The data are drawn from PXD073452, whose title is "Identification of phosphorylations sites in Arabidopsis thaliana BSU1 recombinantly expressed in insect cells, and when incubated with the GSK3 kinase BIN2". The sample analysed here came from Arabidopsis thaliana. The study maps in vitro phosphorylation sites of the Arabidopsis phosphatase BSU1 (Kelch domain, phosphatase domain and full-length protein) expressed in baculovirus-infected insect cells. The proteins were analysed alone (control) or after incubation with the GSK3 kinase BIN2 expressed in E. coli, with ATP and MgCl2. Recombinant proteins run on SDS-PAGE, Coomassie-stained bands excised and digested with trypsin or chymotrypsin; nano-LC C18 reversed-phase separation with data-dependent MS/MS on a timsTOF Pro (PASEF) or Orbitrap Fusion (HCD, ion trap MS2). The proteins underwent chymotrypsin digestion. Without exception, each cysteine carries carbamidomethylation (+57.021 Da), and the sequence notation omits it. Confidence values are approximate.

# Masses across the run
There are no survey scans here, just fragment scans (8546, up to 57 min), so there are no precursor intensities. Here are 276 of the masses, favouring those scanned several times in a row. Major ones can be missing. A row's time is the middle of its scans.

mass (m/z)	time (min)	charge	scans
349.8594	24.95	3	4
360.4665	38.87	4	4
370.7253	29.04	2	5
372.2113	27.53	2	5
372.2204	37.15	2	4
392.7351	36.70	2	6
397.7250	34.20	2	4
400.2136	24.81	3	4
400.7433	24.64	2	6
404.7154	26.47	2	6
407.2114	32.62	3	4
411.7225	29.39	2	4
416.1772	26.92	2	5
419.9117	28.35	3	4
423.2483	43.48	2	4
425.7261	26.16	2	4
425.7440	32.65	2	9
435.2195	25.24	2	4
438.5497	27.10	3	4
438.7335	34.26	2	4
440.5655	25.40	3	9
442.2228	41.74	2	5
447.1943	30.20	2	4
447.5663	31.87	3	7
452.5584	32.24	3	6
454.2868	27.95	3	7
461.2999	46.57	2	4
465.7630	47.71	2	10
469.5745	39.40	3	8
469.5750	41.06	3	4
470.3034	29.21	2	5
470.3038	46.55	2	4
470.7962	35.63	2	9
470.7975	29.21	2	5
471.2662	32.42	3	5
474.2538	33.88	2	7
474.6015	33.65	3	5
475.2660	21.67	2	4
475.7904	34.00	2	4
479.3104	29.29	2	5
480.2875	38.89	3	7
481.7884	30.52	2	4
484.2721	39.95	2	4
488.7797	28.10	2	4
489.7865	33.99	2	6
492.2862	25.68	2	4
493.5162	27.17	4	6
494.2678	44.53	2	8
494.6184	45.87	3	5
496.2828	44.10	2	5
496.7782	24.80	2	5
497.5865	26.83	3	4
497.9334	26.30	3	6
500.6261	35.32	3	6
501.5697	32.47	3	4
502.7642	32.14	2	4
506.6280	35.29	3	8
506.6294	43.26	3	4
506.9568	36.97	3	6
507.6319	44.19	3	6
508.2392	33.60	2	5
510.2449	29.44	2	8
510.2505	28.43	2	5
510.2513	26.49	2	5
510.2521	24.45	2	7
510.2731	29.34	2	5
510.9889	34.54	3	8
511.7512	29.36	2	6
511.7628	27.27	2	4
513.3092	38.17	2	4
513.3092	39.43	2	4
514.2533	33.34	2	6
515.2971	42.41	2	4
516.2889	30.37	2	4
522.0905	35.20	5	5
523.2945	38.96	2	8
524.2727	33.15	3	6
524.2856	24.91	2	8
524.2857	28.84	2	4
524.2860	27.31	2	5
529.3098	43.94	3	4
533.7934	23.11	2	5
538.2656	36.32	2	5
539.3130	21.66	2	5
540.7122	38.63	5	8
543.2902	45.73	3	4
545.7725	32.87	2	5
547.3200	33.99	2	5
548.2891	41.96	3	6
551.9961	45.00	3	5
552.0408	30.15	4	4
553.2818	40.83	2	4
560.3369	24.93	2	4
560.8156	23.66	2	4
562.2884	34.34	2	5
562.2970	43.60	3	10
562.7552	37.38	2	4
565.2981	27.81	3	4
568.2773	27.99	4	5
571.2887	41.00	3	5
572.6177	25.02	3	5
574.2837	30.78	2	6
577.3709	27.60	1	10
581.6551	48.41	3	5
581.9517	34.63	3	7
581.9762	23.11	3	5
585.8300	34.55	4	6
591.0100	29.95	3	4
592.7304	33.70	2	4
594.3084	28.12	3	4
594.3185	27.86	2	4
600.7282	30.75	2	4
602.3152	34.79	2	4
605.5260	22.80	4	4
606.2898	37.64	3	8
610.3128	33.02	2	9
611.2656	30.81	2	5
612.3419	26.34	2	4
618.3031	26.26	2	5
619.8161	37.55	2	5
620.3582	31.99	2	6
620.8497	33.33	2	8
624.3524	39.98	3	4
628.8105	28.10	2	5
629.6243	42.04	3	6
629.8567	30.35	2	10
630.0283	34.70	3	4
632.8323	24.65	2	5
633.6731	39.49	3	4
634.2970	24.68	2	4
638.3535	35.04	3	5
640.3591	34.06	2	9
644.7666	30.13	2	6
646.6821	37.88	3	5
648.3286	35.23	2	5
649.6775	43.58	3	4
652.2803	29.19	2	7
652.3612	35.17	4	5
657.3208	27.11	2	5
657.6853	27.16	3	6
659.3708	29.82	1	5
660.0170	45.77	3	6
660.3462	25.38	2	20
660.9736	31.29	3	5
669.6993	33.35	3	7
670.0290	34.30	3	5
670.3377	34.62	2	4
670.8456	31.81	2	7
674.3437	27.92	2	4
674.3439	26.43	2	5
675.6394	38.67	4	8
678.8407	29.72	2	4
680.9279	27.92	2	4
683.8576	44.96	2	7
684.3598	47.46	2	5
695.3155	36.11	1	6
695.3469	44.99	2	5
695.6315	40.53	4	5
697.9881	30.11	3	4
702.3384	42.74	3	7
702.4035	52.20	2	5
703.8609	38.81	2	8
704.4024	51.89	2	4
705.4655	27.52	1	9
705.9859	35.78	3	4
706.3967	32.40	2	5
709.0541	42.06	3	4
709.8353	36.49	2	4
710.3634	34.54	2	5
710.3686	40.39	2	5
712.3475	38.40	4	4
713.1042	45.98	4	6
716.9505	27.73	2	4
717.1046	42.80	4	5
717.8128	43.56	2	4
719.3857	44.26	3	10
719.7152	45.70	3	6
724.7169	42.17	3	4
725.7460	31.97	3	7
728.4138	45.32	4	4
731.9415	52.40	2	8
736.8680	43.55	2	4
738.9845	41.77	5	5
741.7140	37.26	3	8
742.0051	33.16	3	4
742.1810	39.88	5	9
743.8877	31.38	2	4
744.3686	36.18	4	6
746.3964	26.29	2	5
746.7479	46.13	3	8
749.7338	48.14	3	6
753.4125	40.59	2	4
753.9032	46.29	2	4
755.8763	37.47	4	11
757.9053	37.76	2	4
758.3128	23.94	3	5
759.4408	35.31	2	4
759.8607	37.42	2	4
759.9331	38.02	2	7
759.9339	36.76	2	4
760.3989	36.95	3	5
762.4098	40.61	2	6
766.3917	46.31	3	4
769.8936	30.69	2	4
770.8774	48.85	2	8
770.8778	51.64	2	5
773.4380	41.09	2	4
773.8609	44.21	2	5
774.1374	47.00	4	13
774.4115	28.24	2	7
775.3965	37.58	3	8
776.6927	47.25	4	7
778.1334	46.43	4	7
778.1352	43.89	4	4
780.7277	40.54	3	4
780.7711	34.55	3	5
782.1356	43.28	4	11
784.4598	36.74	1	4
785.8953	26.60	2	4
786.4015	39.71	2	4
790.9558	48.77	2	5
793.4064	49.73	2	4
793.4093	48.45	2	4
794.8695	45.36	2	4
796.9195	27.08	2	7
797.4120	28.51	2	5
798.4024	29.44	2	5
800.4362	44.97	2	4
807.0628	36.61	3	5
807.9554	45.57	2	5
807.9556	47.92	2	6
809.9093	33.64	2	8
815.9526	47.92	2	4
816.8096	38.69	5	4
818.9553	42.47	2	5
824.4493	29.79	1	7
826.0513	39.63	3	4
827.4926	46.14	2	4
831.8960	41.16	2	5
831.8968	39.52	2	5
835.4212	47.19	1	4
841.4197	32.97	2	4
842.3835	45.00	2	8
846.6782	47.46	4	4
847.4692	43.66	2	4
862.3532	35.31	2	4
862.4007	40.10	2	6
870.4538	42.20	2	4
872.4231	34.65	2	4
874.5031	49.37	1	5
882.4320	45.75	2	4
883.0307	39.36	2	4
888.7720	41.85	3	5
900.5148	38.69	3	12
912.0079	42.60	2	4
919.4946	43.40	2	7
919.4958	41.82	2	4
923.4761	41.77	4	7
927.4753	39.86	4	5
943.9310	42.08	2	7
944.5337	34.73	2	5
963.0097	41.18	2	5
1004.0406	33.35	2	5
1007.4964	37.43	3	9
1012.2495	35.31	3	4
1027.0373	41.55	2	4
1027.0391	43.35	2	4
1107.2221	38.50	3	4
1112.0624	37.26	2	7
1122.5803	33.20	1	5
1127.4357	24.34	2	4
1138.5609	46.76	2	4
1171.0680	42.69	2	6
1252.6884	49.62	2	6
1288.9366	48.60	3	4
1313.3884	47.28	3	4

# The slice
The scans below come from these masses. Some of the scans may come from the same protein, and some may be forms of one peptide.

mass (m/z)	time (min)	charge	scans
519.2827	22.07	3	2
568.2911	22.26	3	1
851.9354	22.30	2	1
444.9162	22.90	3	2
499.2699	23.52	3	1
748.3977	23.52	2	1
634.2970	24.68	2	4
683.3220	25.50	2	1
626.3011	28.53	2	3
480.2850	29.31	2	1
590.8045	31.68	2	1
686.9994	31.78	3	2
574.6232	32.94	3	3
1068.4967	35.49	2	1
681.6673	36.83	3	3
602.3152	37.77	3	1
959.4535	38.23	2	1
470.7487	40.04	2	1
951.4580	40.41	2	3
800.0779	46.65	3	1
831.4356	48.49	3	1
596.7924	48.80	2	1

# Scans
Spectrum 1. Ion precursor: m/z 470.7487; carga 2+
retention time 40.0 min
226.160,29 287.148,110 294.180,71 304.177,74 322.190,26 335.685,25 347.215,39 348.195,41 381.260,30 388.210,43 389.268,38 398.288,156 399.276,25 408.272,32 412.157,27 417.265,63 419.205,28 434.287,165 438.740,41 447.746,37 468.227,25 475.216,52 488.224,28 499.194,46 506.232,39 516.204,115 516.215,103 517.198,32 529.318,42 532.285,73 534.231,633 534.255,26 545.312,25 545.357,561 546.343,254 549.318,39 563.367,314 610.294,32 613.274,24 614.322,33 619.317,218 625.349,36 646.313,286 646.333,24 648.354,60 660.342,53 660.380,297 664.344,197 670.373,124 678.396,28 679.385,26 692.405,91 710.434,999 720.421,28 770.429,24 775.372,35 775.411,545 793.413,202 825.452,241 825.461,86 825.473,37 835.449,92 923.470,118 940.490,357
Proposed peptides:
  DDFRIKF | 0.98
From: Keratin, type I cytoskeletal 9 (KRT9, P35527, Homo sapiens) (or a close relative), a common contaminant
Labelled peaks: {"710.434": "y5", "534.231": "b4", "545.357": "y4-H2O", "775.411": "b6", "940.490": "parent", "563.367": "y4", "546.343": "y4-NH3", "398.288": "internal RIK", "825.461": "y6", "532.285": "internal DFRI", "294.180": "y2", "417.265": "internal FRI", "388.210": "b6++", "419.205": "internal DFR"}

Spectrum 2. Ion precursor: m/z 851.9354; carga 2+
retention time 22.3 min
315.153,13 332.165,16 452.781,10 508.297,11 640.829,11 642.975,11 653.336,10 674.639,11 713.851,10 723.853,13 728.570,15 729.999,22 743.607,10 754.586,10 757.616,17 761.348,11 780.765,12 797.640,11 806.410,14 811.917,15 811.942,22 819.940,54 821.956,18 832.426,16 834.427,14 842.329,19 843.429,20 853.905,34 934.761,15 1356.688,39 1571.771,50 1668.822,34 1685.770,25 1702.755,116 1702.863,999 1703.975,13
Proposed peptides: none found

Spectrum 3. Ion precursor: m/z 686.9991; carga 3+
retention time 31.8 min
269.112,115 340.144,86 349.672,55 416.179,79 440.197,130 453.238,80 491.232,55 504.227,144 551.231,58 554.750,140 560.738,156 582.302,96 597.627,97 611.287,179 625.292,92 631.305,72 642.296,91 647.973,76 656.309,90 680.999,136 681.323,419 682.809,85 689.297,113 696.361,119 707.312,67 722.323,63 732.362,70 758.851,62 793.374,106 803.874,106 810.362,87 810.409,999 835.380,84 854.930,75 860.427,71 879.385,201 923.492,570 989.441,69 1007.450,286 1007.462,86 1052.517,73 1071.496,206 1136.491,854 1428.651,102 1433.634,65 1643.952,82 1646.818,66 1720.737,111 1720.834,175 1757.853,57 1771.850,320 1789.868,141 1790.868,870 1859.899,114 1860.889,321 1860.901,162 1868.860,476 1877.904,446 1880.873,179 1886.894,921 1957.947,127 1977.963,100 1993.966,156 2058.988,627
Proposed peptides:
  TANEKSTM(ox)QELNSRLASY | 0.99
From: Keratin, type I cytoskeletal 9 (KRT9, P35527, Homo sapiens) (or a close relative), a common contaminant
Labelled peaks: {"810.409": "y7", "1886.894": "y16", "1790.868": "b16", "1136.491": "b10", "2058.988": "parent", "923.492": "y8", "1868.860": "y16-H2O", "1877.904": "b17", "681.323": "parent-NH3+++", "1860.889": "b17-NH3", "1007.450": "b9", "879.385": "b8", "1860.901": "b17-H2O iso1", "504.227": "b9++", "680.999": "parent-H2O+++", "440.197": "b8++", "1957.947": "y17", "696.361": "y6", "269.112": "y2", "1859.899": "b17-H2O", "793.374": "y7-NH3", "803.874": "b14++", "1428.651": "y12", "625.292": "b11++", "340.144": "y3", "453.238": "y4", "416.179": "b4", "1052.517": "y9", "631.305": "b6", "860.427": "b15++", "732.362": "b7", "989.441": "b9-H2O", "1433.634": "b13-NH3"}

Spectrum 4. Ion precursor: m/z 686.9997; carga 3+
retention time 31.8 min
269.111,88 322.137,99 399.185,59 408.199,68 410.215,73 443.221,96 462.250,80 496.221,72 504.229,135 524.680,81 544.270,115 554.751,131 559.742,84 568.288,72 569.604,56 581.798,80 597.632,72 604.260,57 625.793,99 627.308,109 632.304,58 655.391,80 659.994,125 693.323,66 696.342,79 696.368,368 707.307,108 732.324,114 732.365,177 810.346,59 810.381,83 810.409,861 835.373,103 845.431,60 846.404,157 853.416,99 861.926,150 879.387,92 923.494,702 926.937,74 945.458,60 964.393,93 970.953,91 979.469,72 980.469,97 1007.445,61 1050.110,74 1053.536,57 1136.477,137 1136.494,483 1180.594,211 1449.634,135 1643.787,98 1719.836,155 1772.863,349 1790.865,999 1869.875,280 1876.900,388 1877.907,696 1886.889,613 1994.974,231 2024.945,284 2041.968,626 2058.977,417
The same precursor as scan 3 and at about the same time. Shared peaks include that scan's b10, b16, b17, y2, y6, y7, y8 and y16.
Proposed peptides:
  TANEKSTM(ox)QELNSRLASY | 0.99
From: Keratin, type I cytoskeletal 9 (KRT9, P35527, Homo sapiens) (or a close relative), a common contaminant
Labelled peaks: {"1790.865": "b16", "810.409": "y7", "923.494": "y8", "1877.907": "b17", "1886.889": "y16", "1136.494": "b10", "2058.977": "parent", "696.368": "y6", "1772.863": "y15", "1869.875": "y16-NH3", "1180.594": "y10", "1719.836": "b15", "504.229": "b9++", "544.270": "b5", "322.137": "y3-H2O", "1643.787": "y14", "443.221": "internal ANEK", "879.387": "b8", "970.953": "y17-NH3++", "269.111": "y2", "559.742": "b10-H2O++", "462.250": "y8++", "581.798": "y10-H2O++", "979.469": "y17++", "1007.445": "b9"}

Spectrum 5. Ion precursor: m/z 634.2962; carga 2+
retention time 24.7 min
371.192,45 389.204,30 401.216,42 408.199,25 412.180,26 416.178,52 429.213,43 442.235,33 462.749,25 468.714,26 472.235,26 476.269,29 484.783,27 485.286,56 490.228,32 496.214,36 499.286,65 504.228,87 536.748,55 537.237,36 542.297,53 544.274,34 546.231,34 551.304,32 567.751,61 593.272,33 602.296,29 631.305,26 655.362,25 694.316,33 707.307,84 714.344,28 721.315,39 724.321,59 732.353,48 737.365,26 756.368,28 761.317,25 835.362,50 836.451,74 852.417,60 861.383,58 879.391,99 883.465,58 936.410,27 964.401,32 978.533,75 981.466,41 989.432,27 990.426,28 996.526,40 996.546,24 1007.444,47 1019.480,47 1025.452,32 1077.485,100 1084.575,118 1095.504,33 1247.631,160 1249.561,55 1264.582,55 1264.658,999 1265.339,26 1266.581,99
Relative to scan 3, this peptide measures about 791.40 Da lighter. Shared peaks include scan 3's b4, b6, b7, b8, b9 and b9++. Shifted by that mass: that scan's y16 to 1095.504 (y9 here).
Proposed peptides:
  TANEKSTM(ox)QEL | 0.99
From: Keratin, type I cytoskeletal 9 (KRT9, P35527, Homo sapiens) (or a close relative), a common contaminant
Labelled peaks: {"1077.485": "y9-H2O", "879.391": "b8", "504.228": "b9++", "852.417": "y7", "724.321": "y6", "861.383": "b8-H2O", "416.178": "b4", "732.353": "b7", "1007.444": "b9", "371.192": "y3-H2O", "981.466": "y8", "544.274": "b5", "1095.504": "y9", "389.204": "y3", "602.296": "parent-CH4SO++", "990.426": "b9-NH3", "714.344": "b7-H2O", "989.432": "b9-H2O", "631.305": "b6"}

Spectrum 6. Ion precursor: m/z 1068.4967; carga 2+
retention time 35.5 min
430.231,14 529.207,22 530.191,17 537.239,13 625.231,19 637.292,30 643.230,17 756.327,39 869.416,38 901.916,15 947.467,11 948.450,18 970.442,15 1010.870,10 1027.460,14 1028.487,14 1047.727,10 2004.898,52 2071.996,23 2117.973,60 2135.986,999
Proposed peptides:
  GGGAGGGDGGILTANEKSTM(ox)QEL | 0.90
From: Keratin, type I cytoskeletal 9 (KRT9, P35527, Homo sapiens) (or a close relative), a common contaminant
Labelled peaks: {"2135.986": "parent", "2004.898": "b22", "756.327": "b11", "869.416": "b12", "637.292": "y5", "529.207": "b8", "625.231": "b10-H2O", "970.442": "b13"}

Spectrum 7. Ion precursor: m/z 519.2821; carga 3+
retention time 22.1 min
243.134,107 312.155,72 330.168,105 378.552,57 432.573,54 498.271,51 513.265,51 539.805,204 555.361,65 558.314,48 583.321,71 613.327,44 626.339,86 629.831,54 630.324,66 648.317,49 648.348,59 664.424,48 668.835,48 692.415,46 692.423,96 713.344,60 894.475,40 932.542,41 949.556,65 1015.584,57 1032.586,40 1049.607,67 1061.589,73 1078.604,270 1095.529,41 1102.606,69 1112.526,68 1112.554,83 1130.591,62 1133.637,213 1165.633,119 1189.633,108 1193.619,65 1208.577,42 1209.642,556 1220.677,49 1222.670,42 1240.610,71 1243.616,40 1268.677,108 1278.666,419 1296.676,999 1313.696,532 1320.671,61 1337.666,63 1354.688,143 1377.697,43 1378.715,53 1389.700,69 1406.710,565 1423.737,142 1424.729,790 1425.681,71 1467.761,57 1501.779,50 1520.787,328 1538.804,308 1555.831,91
Proposed peptides:
  ALKKNHKEEMSQL | 0.99
From: Keratin, type I cytoskeletal 9 (KRT9, P35527, Homo sapiens) (or a close relative), a common contaminant
Labelled peaks: {"1296.676": "b11", "1424.729": "b12", "1209.642": "b10", "1278.666": "b11-H2O", "1078.604": "b9", "539.805": "b9++", "1354.688": "y11-NH3", "1268.677": "a11", "243.134": "y2-NH3", "330.168": "y3-NH3", "692.423": "b6", "1555.831": "parent", "555.361": "b5", "949.556": "b8", "1467.761": "y12-NH3", "664.424": "a6", "932.542": "b8-NH3", "1243.616": "y10"}

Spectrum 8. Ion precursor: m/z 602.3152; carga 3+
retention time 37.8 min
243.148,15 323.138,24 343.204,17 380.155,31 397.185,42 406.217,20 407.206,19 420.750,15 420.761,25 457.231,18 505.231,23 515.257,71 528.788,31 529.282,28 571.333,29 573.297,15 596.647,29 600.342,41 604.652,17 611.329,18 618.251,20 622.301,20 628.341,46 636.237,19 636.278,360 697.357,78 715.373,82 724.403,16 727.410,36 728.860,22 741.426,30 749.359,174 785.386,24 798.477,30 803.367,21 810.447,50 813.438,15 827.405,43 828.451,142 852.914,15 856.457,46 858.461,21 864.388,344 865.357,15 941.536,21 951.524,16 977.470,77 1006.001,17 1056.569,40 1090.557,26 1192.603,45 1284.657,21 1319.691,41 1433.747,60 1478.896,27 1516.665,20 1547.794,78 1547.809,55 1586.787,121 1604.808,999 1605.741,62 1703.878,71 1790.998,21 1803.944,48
Proposed peptides:
  TVGNNKTLLDIDNTRM | 0.99
From: Keratin, type I cytoskeletal 9 (KRT9, P35527, Homo sapiens) (or a close relative), a common contaminant
Labelled peaks: {"1604.808": "y14", "636.278": "y5", "864.388": "y7", "749.359": "y6", "828.451": "b8", "1586.787": "y14-H2O", "715.373": "b7", "1547.794": "y13", "697.357": "b7-H2O", "977.470": "y8", "1703.878": "y15", "1433.747": "y12", "810.447": "b8-H2O", "1319.691": "y11", "1056.569": "b10", "528.788": "b10++", "1090.557": "y9", "941.536": "b9", "406.217": "b8-NH3++", "407.206": "y3", "457.231": "internal LDID"}

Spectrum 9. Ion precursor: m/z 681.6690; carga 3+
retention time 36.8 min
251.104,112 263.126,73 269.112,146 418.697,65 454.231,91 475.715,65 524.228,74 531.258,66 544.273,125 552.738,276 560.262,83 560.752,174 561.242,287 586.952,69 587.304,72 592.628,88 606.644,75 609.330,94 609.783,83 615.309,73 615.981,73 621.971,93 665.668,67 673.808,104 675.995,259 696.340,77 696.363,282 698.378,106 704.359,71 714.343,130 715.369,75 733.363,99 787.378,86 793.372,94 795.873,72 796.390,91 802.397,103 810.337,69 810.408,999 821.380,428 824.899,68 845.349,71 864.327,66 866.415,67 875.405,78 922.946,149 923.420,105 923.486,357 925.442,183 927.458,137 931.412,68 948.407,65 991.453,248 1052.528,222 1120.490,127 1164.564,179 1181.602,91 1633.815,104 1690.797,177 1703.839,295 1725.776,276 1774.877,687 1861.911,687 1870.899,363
Compared with scan 3, this peptide measures about 15.99 Da lighter. Recurring here: that scan's y2, y6, y7, y8 and y9. Shifted by that mass, divided by the ion's charge: scan 3's b9 to 991.453, b10 to 1120.490, b14++ to 795.873, b16 to 1774.877, b17 to 1861.911.
Proposed peptides:
  TANEKSTMQELNSRLASY | 0.99
From: Keratin, type I cytoskeletal 9 (KRT9, P35527, Homo sapiens) (or a close relative), a common contaminant
Labelled peaks: {"810.408": "y7", "1861.911": "b17", "1774.877": "b16", "1870.899": "y16", "923.486": "y8", "1703.839": "b15", "696.363": "y6", "675.995": "parent-NH3+++", "991.453": "b9", "1052.528": "y9", "560.752": "b10++", "922.946": "b17-NH3++", "269.112": "y2", "714.343": "b7-H2O", "1120.490": "b10", "544.273": "b5", "251.104": "y2-H2O", "609.330": "y5", "793.372": "y7-NH3", "787.378": "b14-NH3++", "795.873": "b14++"}

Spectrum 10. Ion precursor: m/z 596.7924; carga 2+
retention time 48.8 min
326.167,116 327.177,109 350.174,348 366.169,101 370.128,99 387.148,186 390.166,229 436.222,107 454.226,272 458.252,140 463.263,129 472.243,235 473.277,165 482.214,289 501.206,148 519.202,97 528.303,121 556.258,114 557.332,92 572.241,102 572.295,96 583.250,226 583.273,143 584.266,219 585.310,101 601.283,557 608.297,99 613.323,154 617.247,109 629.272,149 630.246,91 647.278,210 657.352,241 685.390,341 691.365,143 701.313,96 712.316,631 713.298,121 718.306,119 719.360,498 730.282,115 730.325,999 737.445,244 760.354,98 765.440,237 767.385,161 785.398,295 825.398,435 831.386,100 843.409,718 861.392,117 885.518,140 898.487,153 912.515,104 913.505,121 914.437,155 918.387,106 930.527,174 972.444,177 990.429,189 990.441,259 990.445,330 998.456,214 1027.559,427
Proposed peptides:
  ETLQEELM(ox)AL | 0.99
From: Keratin, type I cytoskeletal 9 (KRT9, P35527, Homo sapiens) (or a close relative), a common contaminant
Labelled peaks: {"730.325": "b6", "843.409": "b7", "712.316": "b6-H2O", "601.283": "b5", "825.398": "b7-H2O", "350.174": "y3", "990.445": "b8", "454.226": "b4-H2O", "472.243": "b4", "390.166": "internal ELM(ox)", "898.487": "y8-CH4SO", "583.273": "b5-H2O", "463.263": "y4", "528.303": "y5-CH4SO", "713.298": "b6-NH3", "326.167": "b3-H2O", "831.386": "y7-H2O"}

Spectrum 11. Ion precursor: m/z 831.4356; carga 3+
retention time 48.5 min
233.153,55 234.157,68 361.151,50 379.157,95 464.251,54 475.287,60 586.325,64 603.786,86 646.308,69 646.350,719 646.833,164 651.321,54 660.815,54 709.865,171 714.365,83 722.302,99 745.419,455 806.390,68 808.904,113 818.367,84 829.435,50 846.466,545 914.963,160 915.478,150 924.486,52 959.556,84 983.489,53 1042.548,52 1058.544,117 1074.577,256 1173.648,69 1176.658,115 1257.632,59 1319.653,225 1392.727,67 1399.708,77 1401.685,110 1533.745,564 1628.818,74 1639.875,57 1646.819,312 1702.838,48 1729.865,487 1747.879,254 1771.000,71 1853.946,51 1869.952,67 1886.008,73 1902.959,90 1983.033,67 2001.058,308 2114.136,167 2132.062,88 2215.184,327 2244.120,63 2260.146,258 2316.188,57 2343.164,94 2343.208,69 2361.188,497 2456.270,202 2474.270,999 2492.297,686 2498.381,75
Proposed peptides:
  YNTIDDLKDQIVDLTVGNNKTL | 0.99
From: Keratin, type I cytoskeletal 9 (KRT9, P35527, Homo sapiens) (or a close relative), a common contaminant
Labelled peaks: {"646.350": "y6", "2492.297": "parent", "1533.745": "b13", "846.466": "y8", "2361.188": "b21", "1729.865": "b15-H2O", "745.419": "y7", "2215.184": "y20", "1646.819": "b14", "2001.058": "y18", "2260.146": "b20", "1074.577": "y10", "1747.879": "b15", "1319.653": "b11", "709.865": "b12++", "2114.136": "y19", "914.963": "b16-H2O++", "915.478": "b16-NH3++", "1401.685": "b12-NH3", "722.302": "b6", "379.157": "b3", "2343.164": "b21-H2O", "2132.062": "b19", "603.786": "b10++", "959.556": "y9", "818.367": "b7-NH3", "1628.818": "b14-H2O", "1886.008": "y17", "1771.000": "y16", "1173.648": "y11", "1983.033": "y18-H2O", "475.287": "y4", "1639.875": "y15-H2O", "233.153": "y2", "651.321": "b11-H2O++", "829.435": "y8-NH3", "361.151": "b3-H2O"}

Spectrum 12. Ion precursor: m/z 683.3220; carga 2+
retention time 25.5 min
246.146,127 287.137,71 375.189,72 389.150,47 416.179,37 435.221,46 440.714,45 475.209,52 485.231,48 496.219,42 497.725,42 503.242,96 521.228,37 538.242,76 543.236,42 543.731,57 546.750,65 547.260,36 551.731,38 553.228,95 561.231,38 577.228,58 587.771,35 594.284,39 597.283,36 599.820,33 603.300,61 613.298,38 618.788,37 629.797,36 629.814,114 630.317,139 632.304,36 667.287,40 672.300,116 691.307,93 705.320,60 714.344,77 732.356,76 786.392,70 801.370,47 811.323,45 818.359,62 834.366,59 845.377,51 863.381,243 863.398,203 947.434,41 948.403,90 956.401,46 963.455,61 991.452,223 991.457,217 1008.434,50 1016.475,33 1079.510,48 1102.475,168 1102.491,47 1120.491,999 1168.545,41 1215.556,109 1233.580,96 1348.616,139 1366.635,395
Relative to scan 5, the neutral mass is about 98.05 Da heavier. The peaks in common include scan 5's b4 and b7. Moved by the same mass: scan 5's y8 to 1079.510 (y9 here).
Proposed peptides:
  TANEKSTMQELN | 0.99
From: Keratin, type I cytoskeletal 9 (KRT9, P35527, Homo sapiens) (or a close relative), a common contaminant
Labelled peaks: {"1120.491": "b10", "991.452": "b9", "863.398": "b8", "246.146": "y2", "1215.556": "b11-H2O", "503.242": "y4", "1233.580": "b11", "714.344": "b7-H2O", "732.356": "b7", "375.189": "y3", "287.137": "b3", "963.455": "a9", "845.377": "b8-H2O", "485.231": "y4-H2O", "1079.510": "y9", "389.150": "internal MQE", "1102.491": "b10-H2O", "613.298": "b6-H2O", "416.179": "b4", "597.283": "y10++"}

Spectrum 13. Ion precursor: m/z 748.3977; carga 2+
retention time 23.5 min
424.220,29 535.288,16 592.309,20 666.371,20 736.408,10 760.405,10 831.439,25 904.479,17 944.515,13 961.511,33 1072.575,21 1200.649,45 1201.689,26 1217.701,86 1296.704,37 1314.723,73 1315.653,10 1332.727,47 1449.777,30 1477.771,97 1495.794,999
Proposed peptides:
  YDKKGPAAIQKNY | 0.99
From: Keratin, type I cytoskeletal 9 (KRT9, P35527, Homo sapiens) (or a close relative), a common contaminant
Labelled peaks: {"1495.794": "parent", "1217.701": "y11", "1314.723": "b12", "1332.727": "y12", "1296.704": "b12-H2O", "961.511": "y9", "424.220": "y3", "831.439": "b8", "1072.575": "b10", "592.309": "b5", "904.479": "y8", "535.288": "b4", "944.515": "b9", "760.405": "b7", "736.408": "y6"}

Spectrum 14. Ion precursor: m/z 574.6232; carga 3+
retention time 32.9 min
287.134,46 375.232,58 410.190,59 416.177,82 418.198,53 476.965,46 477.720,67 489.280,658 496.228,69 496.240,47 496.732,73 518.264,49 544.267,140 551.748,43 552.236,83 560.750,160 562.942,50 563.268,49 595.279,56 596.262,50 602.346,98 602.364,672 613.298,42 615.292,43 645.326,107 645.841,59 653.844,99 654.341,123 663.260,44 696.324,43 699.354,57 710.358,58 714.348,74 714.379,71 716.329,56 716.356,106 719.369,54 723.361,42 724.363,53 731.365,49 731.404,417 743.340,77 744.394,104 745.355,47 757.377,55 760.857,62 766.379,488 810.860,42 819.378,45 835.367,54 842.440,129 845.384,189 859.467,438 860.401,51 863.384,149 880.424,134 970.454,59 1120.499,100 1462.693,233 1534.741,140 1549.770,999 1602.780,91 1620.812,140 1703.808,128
Compared with scan 9, this peptide measures about 321.14 Da lighter. The peaks in common include scan 9's b5, b10 and b10++. Moved by the same mass: scan 9's y6 to 375.232 (y3 here), y7 to 489.280 (y4 here), y9 to 731.404 (y6 here), y16 to 1549.770 (y13 here).
Proposed peptides:
  TANEKSTMQELNSRL | 0.99
From: Keratin, type I cytoskeletal 9 (KRT9, P35527, Homo sapiens) (or a close relative), a common contaminant
Labelled peaks: {"1549.770": "y13", "602.364": "y5", "489.280": "y4", "766.379": "y13-H2O++", "859.467": "y7", "731.404": "y6", "845.384": "b8-H2O", "560.750": "b10++", "863.384": "b8", "1620.812": "y14", "544.267": "b5", "842.440": "y7-NH3", "654.341": "y11++ iso1", "645.326": "y11-NH3++", "1120.499": "b10", "653.844": "y11++", "1602.780": "y14-H2O", "552.236": "b10-NH3++", "416.177": "b4", "714.348": "b7-H2O", "496.732": "b9++ iso1", "714.379": "y6-NH3", "496.228": "b9++", "375.232": "y3", "287.134": "b3", "551.748": "b10-H2O++", "613.298": "b6-H2O"}

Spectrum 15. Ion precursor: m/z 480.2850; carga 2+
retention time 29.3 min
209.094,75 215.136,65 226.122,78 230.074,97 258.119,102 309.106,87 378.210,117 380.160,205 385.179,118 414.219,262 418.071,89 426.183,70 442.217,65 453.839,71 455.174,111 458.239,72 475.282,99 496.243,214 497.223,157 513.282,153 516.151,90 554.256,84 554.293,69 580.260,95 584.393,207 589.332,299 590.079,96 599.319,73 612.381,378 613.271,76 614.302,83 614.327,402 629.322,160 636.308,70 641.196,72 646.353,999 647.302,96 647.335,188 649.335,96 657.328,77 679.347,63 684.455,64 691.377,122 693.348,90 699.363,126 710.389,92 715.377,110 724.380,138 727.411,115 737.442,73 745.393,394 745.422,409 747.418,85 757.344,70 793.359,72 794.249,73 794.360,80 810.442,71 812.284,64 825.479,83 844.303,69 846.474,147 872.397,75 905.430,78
Against scan 11, the neutral mass is about 1532.73 Da lighter. Shared peaks include scan 11's y4, y6, y7 and y8. Shifted by that mass: that scan's b19 to 599.319 (b6 here), b20 to 727.411 (b7 here).
Proposed peptides:
  LTVGNNKTL | 0.90
From: Keratin, type I cytoskeletal 9 (KRT9, P35527, Homo sapiens) (or a close relative), a common contaminant
Labelled peaks: {"646.353": "y6", "745.422": "y7", "589.332": "y5", "629.322": "y6-NH3", "846.474": "y8", "727.411": "b7", "475.282": "y4", "710.389": "b7-NH3", "599.319": "b6", "458.239": "internal NNKT", "810.442": "b8-H2O", "215.136": "b2"}

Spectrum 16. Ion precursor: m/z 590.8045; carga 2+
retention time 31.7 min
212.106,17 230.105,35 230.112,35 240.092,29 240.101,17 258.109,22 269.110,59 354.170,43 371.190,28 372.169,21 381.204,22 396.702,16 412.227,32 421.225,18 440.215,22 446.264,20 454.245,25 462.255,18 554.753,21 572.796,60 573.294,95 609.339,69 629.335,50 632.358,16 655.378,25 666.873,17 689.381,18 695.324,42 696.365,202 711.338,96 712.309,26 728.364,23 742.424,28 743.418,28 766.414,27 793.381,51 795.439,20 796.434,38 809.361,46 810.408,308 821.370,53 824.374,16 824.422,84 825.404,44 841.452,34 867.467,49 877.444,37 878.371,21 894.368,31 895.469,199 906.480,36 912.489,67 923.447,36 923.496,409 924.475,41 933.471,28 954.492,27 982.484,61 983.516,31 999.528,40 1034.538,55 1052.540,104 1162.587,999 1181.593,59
Relative to scan 9, this peptide measures about 862.39 Da lighter. The peaks in common include that scan's y2, y5, y6, y7, y8 and y9. Moved by the same mass: scan 9's b15 to 841.452 (b7 here), b16 to 912.489 (b8 here), b17 to 999.528 (b9 here).
Proposed peptides:
  QELNSRLASY | 0.99
From: Keratin, type I cytoskeletal 9 (KRT9, P35527, Homo sapiens) (or a close relative), a common contaminant
Labelled peaks: {"923.496": "y8", "810.408": "y7", "696.365": "y6", "895.469": "b8-NH3", "1052.540": "y9", "711.338": "b6-NH3", "824.422": "b7-NH3", "609.339": "y5", "912.489": "b8", "982.484": "b9-NH3", "269.110": "y2", "1034.538": "y9-H2O", "793.381": "y7-NH3", "354.170": "b3-NH3", "999.528": "b9", "906.480": "y8-NH3", "230.112": "a2", "841.452": "b7", "412.227": "b7-H2O++", "371.190": "b3", "728.364": "b6", "258.109": "b2", "421.225": "b7++", "462.255": "y8++", "240.101": "b2-H2O", "396.702": "y7-H2O++"}

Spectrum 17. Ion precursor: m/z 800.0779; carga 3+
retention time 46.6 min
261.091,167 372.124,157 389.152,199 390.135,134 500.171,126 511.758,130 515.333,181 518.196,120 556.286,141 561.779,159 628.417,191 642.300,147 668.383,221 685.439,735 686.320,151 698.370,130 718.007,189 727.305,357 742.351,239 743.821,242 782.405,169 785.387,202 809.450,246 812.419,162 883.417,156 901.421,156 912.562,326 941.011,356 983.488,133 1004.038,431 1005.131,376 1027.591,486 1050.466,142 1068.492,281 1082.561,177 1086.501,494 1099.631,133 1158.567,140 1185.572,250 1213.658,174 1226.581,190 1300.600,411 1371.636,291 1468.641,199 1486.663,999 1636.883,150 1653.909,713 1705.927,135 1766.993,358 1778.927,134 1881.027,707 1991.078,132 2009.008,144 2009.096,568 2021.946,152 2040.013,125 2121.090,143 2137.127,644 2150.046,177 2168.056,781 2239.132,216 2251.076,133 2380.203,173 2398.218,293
Proposed peptides:
  EMEQNLRQGVDADINGLRQVL | 0.99
From: Keratin, type I cytoskeletal 9 (KRT9, P35527, Homo sapiens) (or a close relative), a common contaminant
Labelled peaks: {"1486.663": "b13", "2168.056": "b19", "685.439": "y6", "1653.909": "y15", "1881.027": "y17", "2009.096": "y18", "1086.501": "b9", "1027.591": "y9", "1300.600": "b11", "1766.993": "y16", "727.305": "b6-H2O", "941.011": "y17++", "912.562": "y8", "2398.218": "parent", "1371.636": "b12", "1068.492": "b9-H2O", "1185.572": "b10", "389.152": "internal MEQ", "1468.641": "b13-H2O", "628.417": "y5", "515.333": "y4", "2150.046": "b19-H2O", "1213.658": "y11", "261.091": "b2", "372.124": "b3-H2O", "883.417": "b7-H2O", "901.421": "b7", "686.320": "b12++", "1636.883": "y15-NH3", "2121.090": "y19-NH3", "390.135": "b3", "1991.078": "y18-H2O", "2040.013": "b18", "518.196": "b4"}

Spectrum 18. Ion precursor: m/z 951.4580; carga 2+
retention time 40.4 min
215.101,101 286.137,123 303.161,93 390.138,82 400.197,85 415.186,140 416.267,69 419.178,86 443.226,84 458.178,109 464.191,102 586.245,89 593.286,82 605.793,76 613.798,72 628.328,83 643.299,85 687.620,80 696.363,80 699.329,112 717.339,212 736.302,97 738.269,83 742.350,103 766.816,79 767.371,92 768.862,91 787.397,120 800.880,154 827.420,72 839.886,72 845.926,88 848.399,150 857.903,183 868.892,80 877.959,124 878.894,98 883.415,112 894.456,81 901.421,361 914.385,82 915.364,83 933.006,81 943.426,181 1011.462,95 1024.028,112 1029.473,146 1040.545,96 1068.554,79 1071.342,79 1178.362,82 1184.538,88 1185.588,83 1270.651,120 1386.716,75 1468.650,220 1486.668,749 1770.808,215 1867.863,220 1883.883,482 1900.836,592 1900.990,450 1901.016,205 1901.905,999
Relative to scan 17, the neutral mass is about 496.31 Da lighter. Recurring here: scan 17's b3, b7, b10 and b13. Moved by the same mass: that scan's y11 to 717.339 (y7 here).
Proposed peptides:
  EMEQNLRQGVDADINGL | 0.99
From: Keratin, type I cytoskeletal 9 (KRT9, P35527, Homo sapiens) (or a close relative), a common contaminant
Labelled peaks: {"1901.905": "parent", "1486.668": "b13", "901.421": "b7", "1468.650": "b13-H2O", "1770.808": "b16", "717.339": "y7", "848.399": "b15-H2O++", "1029.473": "b8", "286.137": "y3-NH3", "1270.651": "y12", "699.329": "y7-H2O", "883.415": "b7-H2O", "1011.462": "b8-H2O", "303.161": "y3", "1185.588": "b10", "390.138": "b3", "593.286": "b10++"}

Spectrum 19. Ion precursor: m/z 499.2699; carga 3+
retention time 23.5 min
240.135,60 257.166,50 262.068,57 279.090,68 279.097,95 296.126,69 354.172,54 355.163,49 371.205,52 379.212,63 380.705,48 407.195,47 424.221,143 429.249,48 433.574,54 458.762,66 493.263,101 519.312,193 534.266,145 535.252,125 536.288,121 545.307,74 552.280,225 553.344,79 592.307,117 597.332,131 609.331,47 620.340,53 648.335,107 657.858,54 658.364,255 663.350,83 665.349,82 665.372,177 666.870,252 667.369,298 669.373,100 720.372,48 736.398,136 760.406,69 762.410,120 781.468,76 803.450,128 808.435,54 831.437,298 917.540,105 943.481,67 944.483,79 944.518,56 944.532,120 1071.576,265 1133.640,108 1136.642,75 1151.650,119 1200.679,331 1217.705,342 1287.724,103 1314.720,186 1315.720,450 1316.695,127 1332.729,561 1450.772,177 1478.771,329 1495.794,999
Same neutral mass as scan 13, at another charge and at about the same time. The peaks in common include that scan's b7, b8, b9, b12, y3, y6, y11 and y12.
Proposed peptides:
  YDKKGPAAIQKNY | 0.99
From: Keratin, type I cytoskeletal 9 (KRT9, P35527, Homo sapiens) (or a close relative), a common contaminant
Labelled peaks: {"1495.794": "parent", "1332.729": "y12", "1315.720": "y12-NH3", "1217.705": "y11", "1200.679": "b11", "667.369": "y12++ iso1", "831.437": "b8", "658.364": "y12-NH3++", "666.870": "y12++", "552.280": "y4", "1314.720": "b12", "665.372": "y5", "534.266": "y4-H2O", "424.221": "y3", "736.398": "y6", "803.450": "a8", "535.252": "y4-NH3", "592.307": "b5", "648.335": "y5-NH3", "493.263": "parent-H2O+++", "279.097": "b2", "944.483": "y9-NH3", "545.307": "y10++", "760.406": "b7", "296.126": "y2", "240.135": "internal PAA", "944.518": "b9", "657.858": "b12++", "371.205": "internal QKN", "380.705": "b7++", "429.249": "internal DKKG", "407.195": "b3"}

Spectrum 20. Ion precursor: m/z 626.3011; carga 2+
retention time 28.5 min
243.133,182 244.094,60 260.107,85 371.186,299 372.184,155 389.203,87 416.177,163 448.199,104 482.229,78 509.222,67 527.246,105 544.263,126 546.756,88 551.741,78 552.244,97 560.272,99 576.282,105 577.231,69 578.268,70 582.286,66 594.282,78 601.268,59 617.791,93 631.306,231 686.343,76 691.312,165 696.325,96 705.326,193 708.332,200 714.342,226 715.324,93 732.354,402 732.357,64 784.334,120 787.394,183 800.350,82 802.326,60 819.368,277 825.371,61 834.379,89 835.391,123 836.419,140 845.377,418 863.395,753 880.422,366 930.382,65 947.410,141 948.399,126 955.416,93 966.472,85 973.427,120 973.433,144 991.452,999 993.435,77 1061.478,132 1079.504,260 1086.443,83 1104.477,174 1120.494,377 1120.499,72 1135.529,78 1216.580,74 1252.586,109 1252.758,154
Relative to scan 5, this peptide measures about 15.99 Da lighter. Recurring here: scan 5's b4, b6, b7 and y3. Shifted by that mass: that scan's b8 to 863.395, b9 to 991.452, y7 to 836.419, y9 to 1079.504.
Proposed peptides:
  TANEKSTMQEL | 0.99
From: Keratin, type I cytoskeletal 9 (KRT9, P35527, Homo sapiens) (or a close relative), a common contaminant
Labelled peaks: {"991.452": "b9", "863.395": "b8", "845.377": "b8-H2O", "732.354": "b7", "1120.494": "b10", "1079.504": "y9", "631.306": "b6", "714.342": "b7-H2O", "243.133": "y2-H2O", "416.177": "b4", "973.433": "b9-H2O", "836.419": "y7", "527.246": "b5-NH3", "552.244": "b10-H2O++ iso1", "715.324": "b7-NH3", "389.203": "y3", "260.107": "internal MQ", "551.741": "b10-H2O++", "244.094": "internal NE"}

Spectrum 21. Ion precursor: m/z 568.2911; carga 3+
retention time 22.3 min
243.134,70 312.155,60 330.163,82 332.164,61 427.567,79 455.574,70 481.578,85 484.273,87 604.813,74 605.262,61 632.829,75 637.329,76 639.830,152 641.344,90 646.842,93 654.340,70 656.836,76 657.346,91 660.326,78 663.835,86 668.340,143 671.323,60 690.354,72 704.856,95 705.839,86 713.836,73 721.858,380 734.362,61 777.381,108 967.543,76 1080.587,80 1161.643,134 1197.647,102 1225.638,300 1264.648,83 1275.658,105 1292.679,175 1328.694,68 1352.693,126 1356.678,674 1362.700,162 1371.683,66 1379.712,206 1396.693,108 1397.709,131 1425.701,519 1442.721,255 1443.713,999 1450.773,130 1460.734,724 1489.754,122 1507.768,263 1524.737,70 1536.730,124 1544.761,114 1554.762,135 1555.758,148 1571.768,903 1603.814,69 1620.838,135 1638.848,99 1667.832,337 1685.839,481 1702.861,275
Proposed peptides: unassigned

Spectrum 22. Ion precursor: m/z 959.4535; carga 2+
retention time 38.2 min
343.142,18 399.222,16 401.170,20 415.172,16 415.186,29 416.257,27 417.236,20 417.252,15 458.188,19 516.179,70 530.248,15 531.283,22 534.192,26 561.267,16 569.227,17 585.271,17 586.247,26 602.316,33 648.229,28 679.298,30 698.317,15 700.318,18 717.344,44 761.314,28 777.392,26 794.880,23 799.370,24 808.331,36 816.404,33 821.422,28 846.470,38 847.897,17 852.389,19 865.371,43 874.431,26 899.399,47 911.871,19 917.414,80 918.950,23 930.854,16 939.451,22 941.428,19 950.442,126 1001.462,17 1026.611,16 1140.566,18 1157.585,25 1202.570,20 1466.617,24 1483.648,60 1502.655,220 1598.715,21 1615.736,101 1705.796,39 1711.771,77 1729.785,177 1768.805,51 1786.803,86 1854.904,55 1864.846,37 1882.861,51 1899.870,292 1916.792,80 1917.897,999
Compared with scan 18, the neutral mass is about 15.99 Da heavier. Shared peaks include scan 18's y7. Shifted by that mass: that scan's b7 to 917.414, b13 to 1502.655, b16 to 1786.803.
Proposed peptides:
  EM(ox)EQNLRQGVDADINGL | 0.99
From: Keratin, type I cytoskeletal 9 (KRT9, P35527, Homo sapiens) (or a close relative), a common contaminant
Labelled peaks: {"1917.897": "parent", "1502.655": "b13", "1729.785": "b15", "950.442": "parent-H2O++", "1615.736": "b14", "1786.803": "b16", "917.414": "b7", "1711.771": "b15-H2O", "516.179": "b4-H2O", "1768.805": "b16-H2O", "899.399": "b7-H2O", "717.344": "y7", "602.316": "y6", "816.404": "y8", "415.186": "internal DADI", "648.229": "b5", "821.422": "y15++", "761.314": "b6", "416.257": "y4", "534.192": "b4", "1157.585": "y11", "531.283": "y5", "1598.715": "b14-NH3", "401.170": "internal VDAD", "1140.566": "y11-NH3", "700.318": "y7-NH3", "399.222": "y4-NH3"}

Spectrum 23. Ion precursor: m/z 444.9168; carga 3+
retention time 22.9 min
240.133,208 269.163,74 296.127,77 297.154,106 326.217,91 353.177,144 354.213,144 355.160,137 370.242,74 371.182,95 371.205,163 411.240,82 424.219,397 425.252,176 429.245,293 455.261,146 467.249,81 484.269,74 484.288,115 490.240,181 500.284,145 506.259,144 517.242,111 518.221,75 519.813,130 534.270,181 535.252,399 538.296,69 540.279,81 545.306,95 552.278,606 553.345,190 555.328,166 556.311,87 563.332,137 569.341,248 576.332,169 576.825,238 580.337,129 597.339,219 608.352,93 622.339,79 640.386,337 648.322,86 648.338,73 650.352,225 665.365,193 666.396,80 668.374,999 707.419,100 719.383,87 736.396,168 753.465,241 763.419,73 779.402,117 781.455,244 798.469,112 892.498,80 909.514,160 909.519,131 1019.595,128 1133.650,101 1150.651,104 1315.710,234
Against scan 13, this peptide measures about 163.05 Da lighter. Shared peaks include scan 13's y3 and y6. Shifted by that mass: that scan's b7 to 597.339 (b6 here), b8 to 668.374 (b7 here), b9 to 781.455 (b8 here), b10 to 909.514 (b9 here).
Proposed peptides:
  DKKGPAAIQKNY | 0.99
From: Keratin, type I cytoskeletal 9 (KRT9, P35527, Homo sapiens) (or a close relative), a common contaminant
Labelled peaks: {"668.374": "b7", "552.278": "y4", "535.252": "y4-NH3", "424.219": "y3", "429.245": "b4", "569.341": "a6", "781.455": "b8", "753.465": "a8", "597.339": "b6", "240.133": "internal PAA", "665.365": "y5", "534.270": "y4-H2O", "576.332": "b11++", "736.396": "y6", "371.205": "internal QKN", "909.514": "b9", "455.261": "b9++", "354.213": "b3-H2O", "1019.595": "b10-H2O", "484.288": "internal IQKN", "297.154": "internal GPAA", "1133.650": "b11-H2O", "545.306": "y10++", "411.240": "b4-H2O", "892.498": "b9-NH3", "296.127": "y2", "370.242": "internal IQK", "648.338": "y5-NH3"}

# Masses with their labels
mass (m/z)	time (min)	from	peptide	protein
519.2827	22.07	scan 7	ALKKNHKEEMSQL	KRT9 of Homo sapiens (or a close relative), a contaminant
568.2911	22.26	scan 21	unknown	-
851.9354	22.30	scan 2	unknown	-
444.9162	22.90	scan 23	DKKGPAAIQKNY	KRT9 of Homo sapiens (or a close relative), a contaminant
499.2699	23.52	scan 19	YDKKGPAAIQKNY	KRT9 of Homo sapiens (or a close relative), a contaminant
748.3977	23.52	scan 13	YDKKGPAAIQKNY	KRT9 of Homo sapiens (or a close relative), a contaminant
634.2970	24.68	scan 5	TANEKSTM(ox)QEL	KRT9 of Homo sapiens (or a close relative), a contaminant
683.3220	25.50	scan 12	TANEKSTMQELN	KRT9 of Homo sapiens (or a close relative), a contaminant
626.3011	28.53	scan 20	TANEKSTMQEL	KRT9 of Homo sapiens (or a close relative), a contaminant
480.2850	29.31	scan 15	LTVGNNKTL	KRT9 of Homo sapiens (or a close relative), a contaminant
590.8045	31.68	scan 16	QELNSRLASY	KRT9 of Homo sapiens (or a close relative), a contaminant
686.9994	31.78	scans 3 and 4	TANEKSTM(ox)QELNSRLASY	KRT9 of Homo sapiens (or a close relative), a contaminant
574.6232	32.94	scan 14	TANEKSTMQELNSRL	KRT9 of Homo sapiens (or a close relative), a contaminant
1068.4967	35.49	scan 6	GGGAGGGDGGILTANEKSTM(ox)QEL	KRT9 of Homo sapiens (or a close relative), a contaminant
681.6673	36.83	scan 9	TANEKSTMQELNSRLASY	KRT9 of Homo sapiens (or a close relative), a contaminant
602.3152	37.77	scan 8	TVGNNKTLLDIDNTRM	KRT9 of Homo sapiens (or a close relative), a contaminant
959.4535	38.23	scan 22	EM(ox)EQNLRQGVDADINGL	KRT9 of Homo sapiens (or a close relative), a contaminant
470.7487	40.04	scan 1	DDFRIKF	KRT9 of Homo sapiens (or a close relative), a contaminant
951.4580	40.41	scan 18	EMEQNLRQGVDADINGL	KRT9 of Homo sapiens (or a close relative), a contaminant
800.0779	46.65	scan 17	EMEQNLRQGVDADINGLRQVL	KRT9 of Homo sapiens (or a close relative), a contaminant
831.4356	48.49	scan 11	YNTIDDLKDQIVDLTVGNNKTL	KRT9 of Homo sapiens (or a close relative), a contaminant
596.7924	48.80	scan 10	ETLQEELM(ox)AL	KRT9 of Homo sapiens (or a close relative), a contaminant

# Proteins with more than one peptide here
- Scans 1, 3, 4, 5, 6, 7, 8, 9, 10, 11, 12, 13, 14, 15, 16, 17, 18, 19, 20, 22 and 23: 16 peptides of Keratin, type I cytoskeletal 9 (KRT9, P35527, Homo sapiens), a common contaminant. These scans cover residues 138-167, 189-201, 205-234, 237-264 and 279-299 of its 623 residues.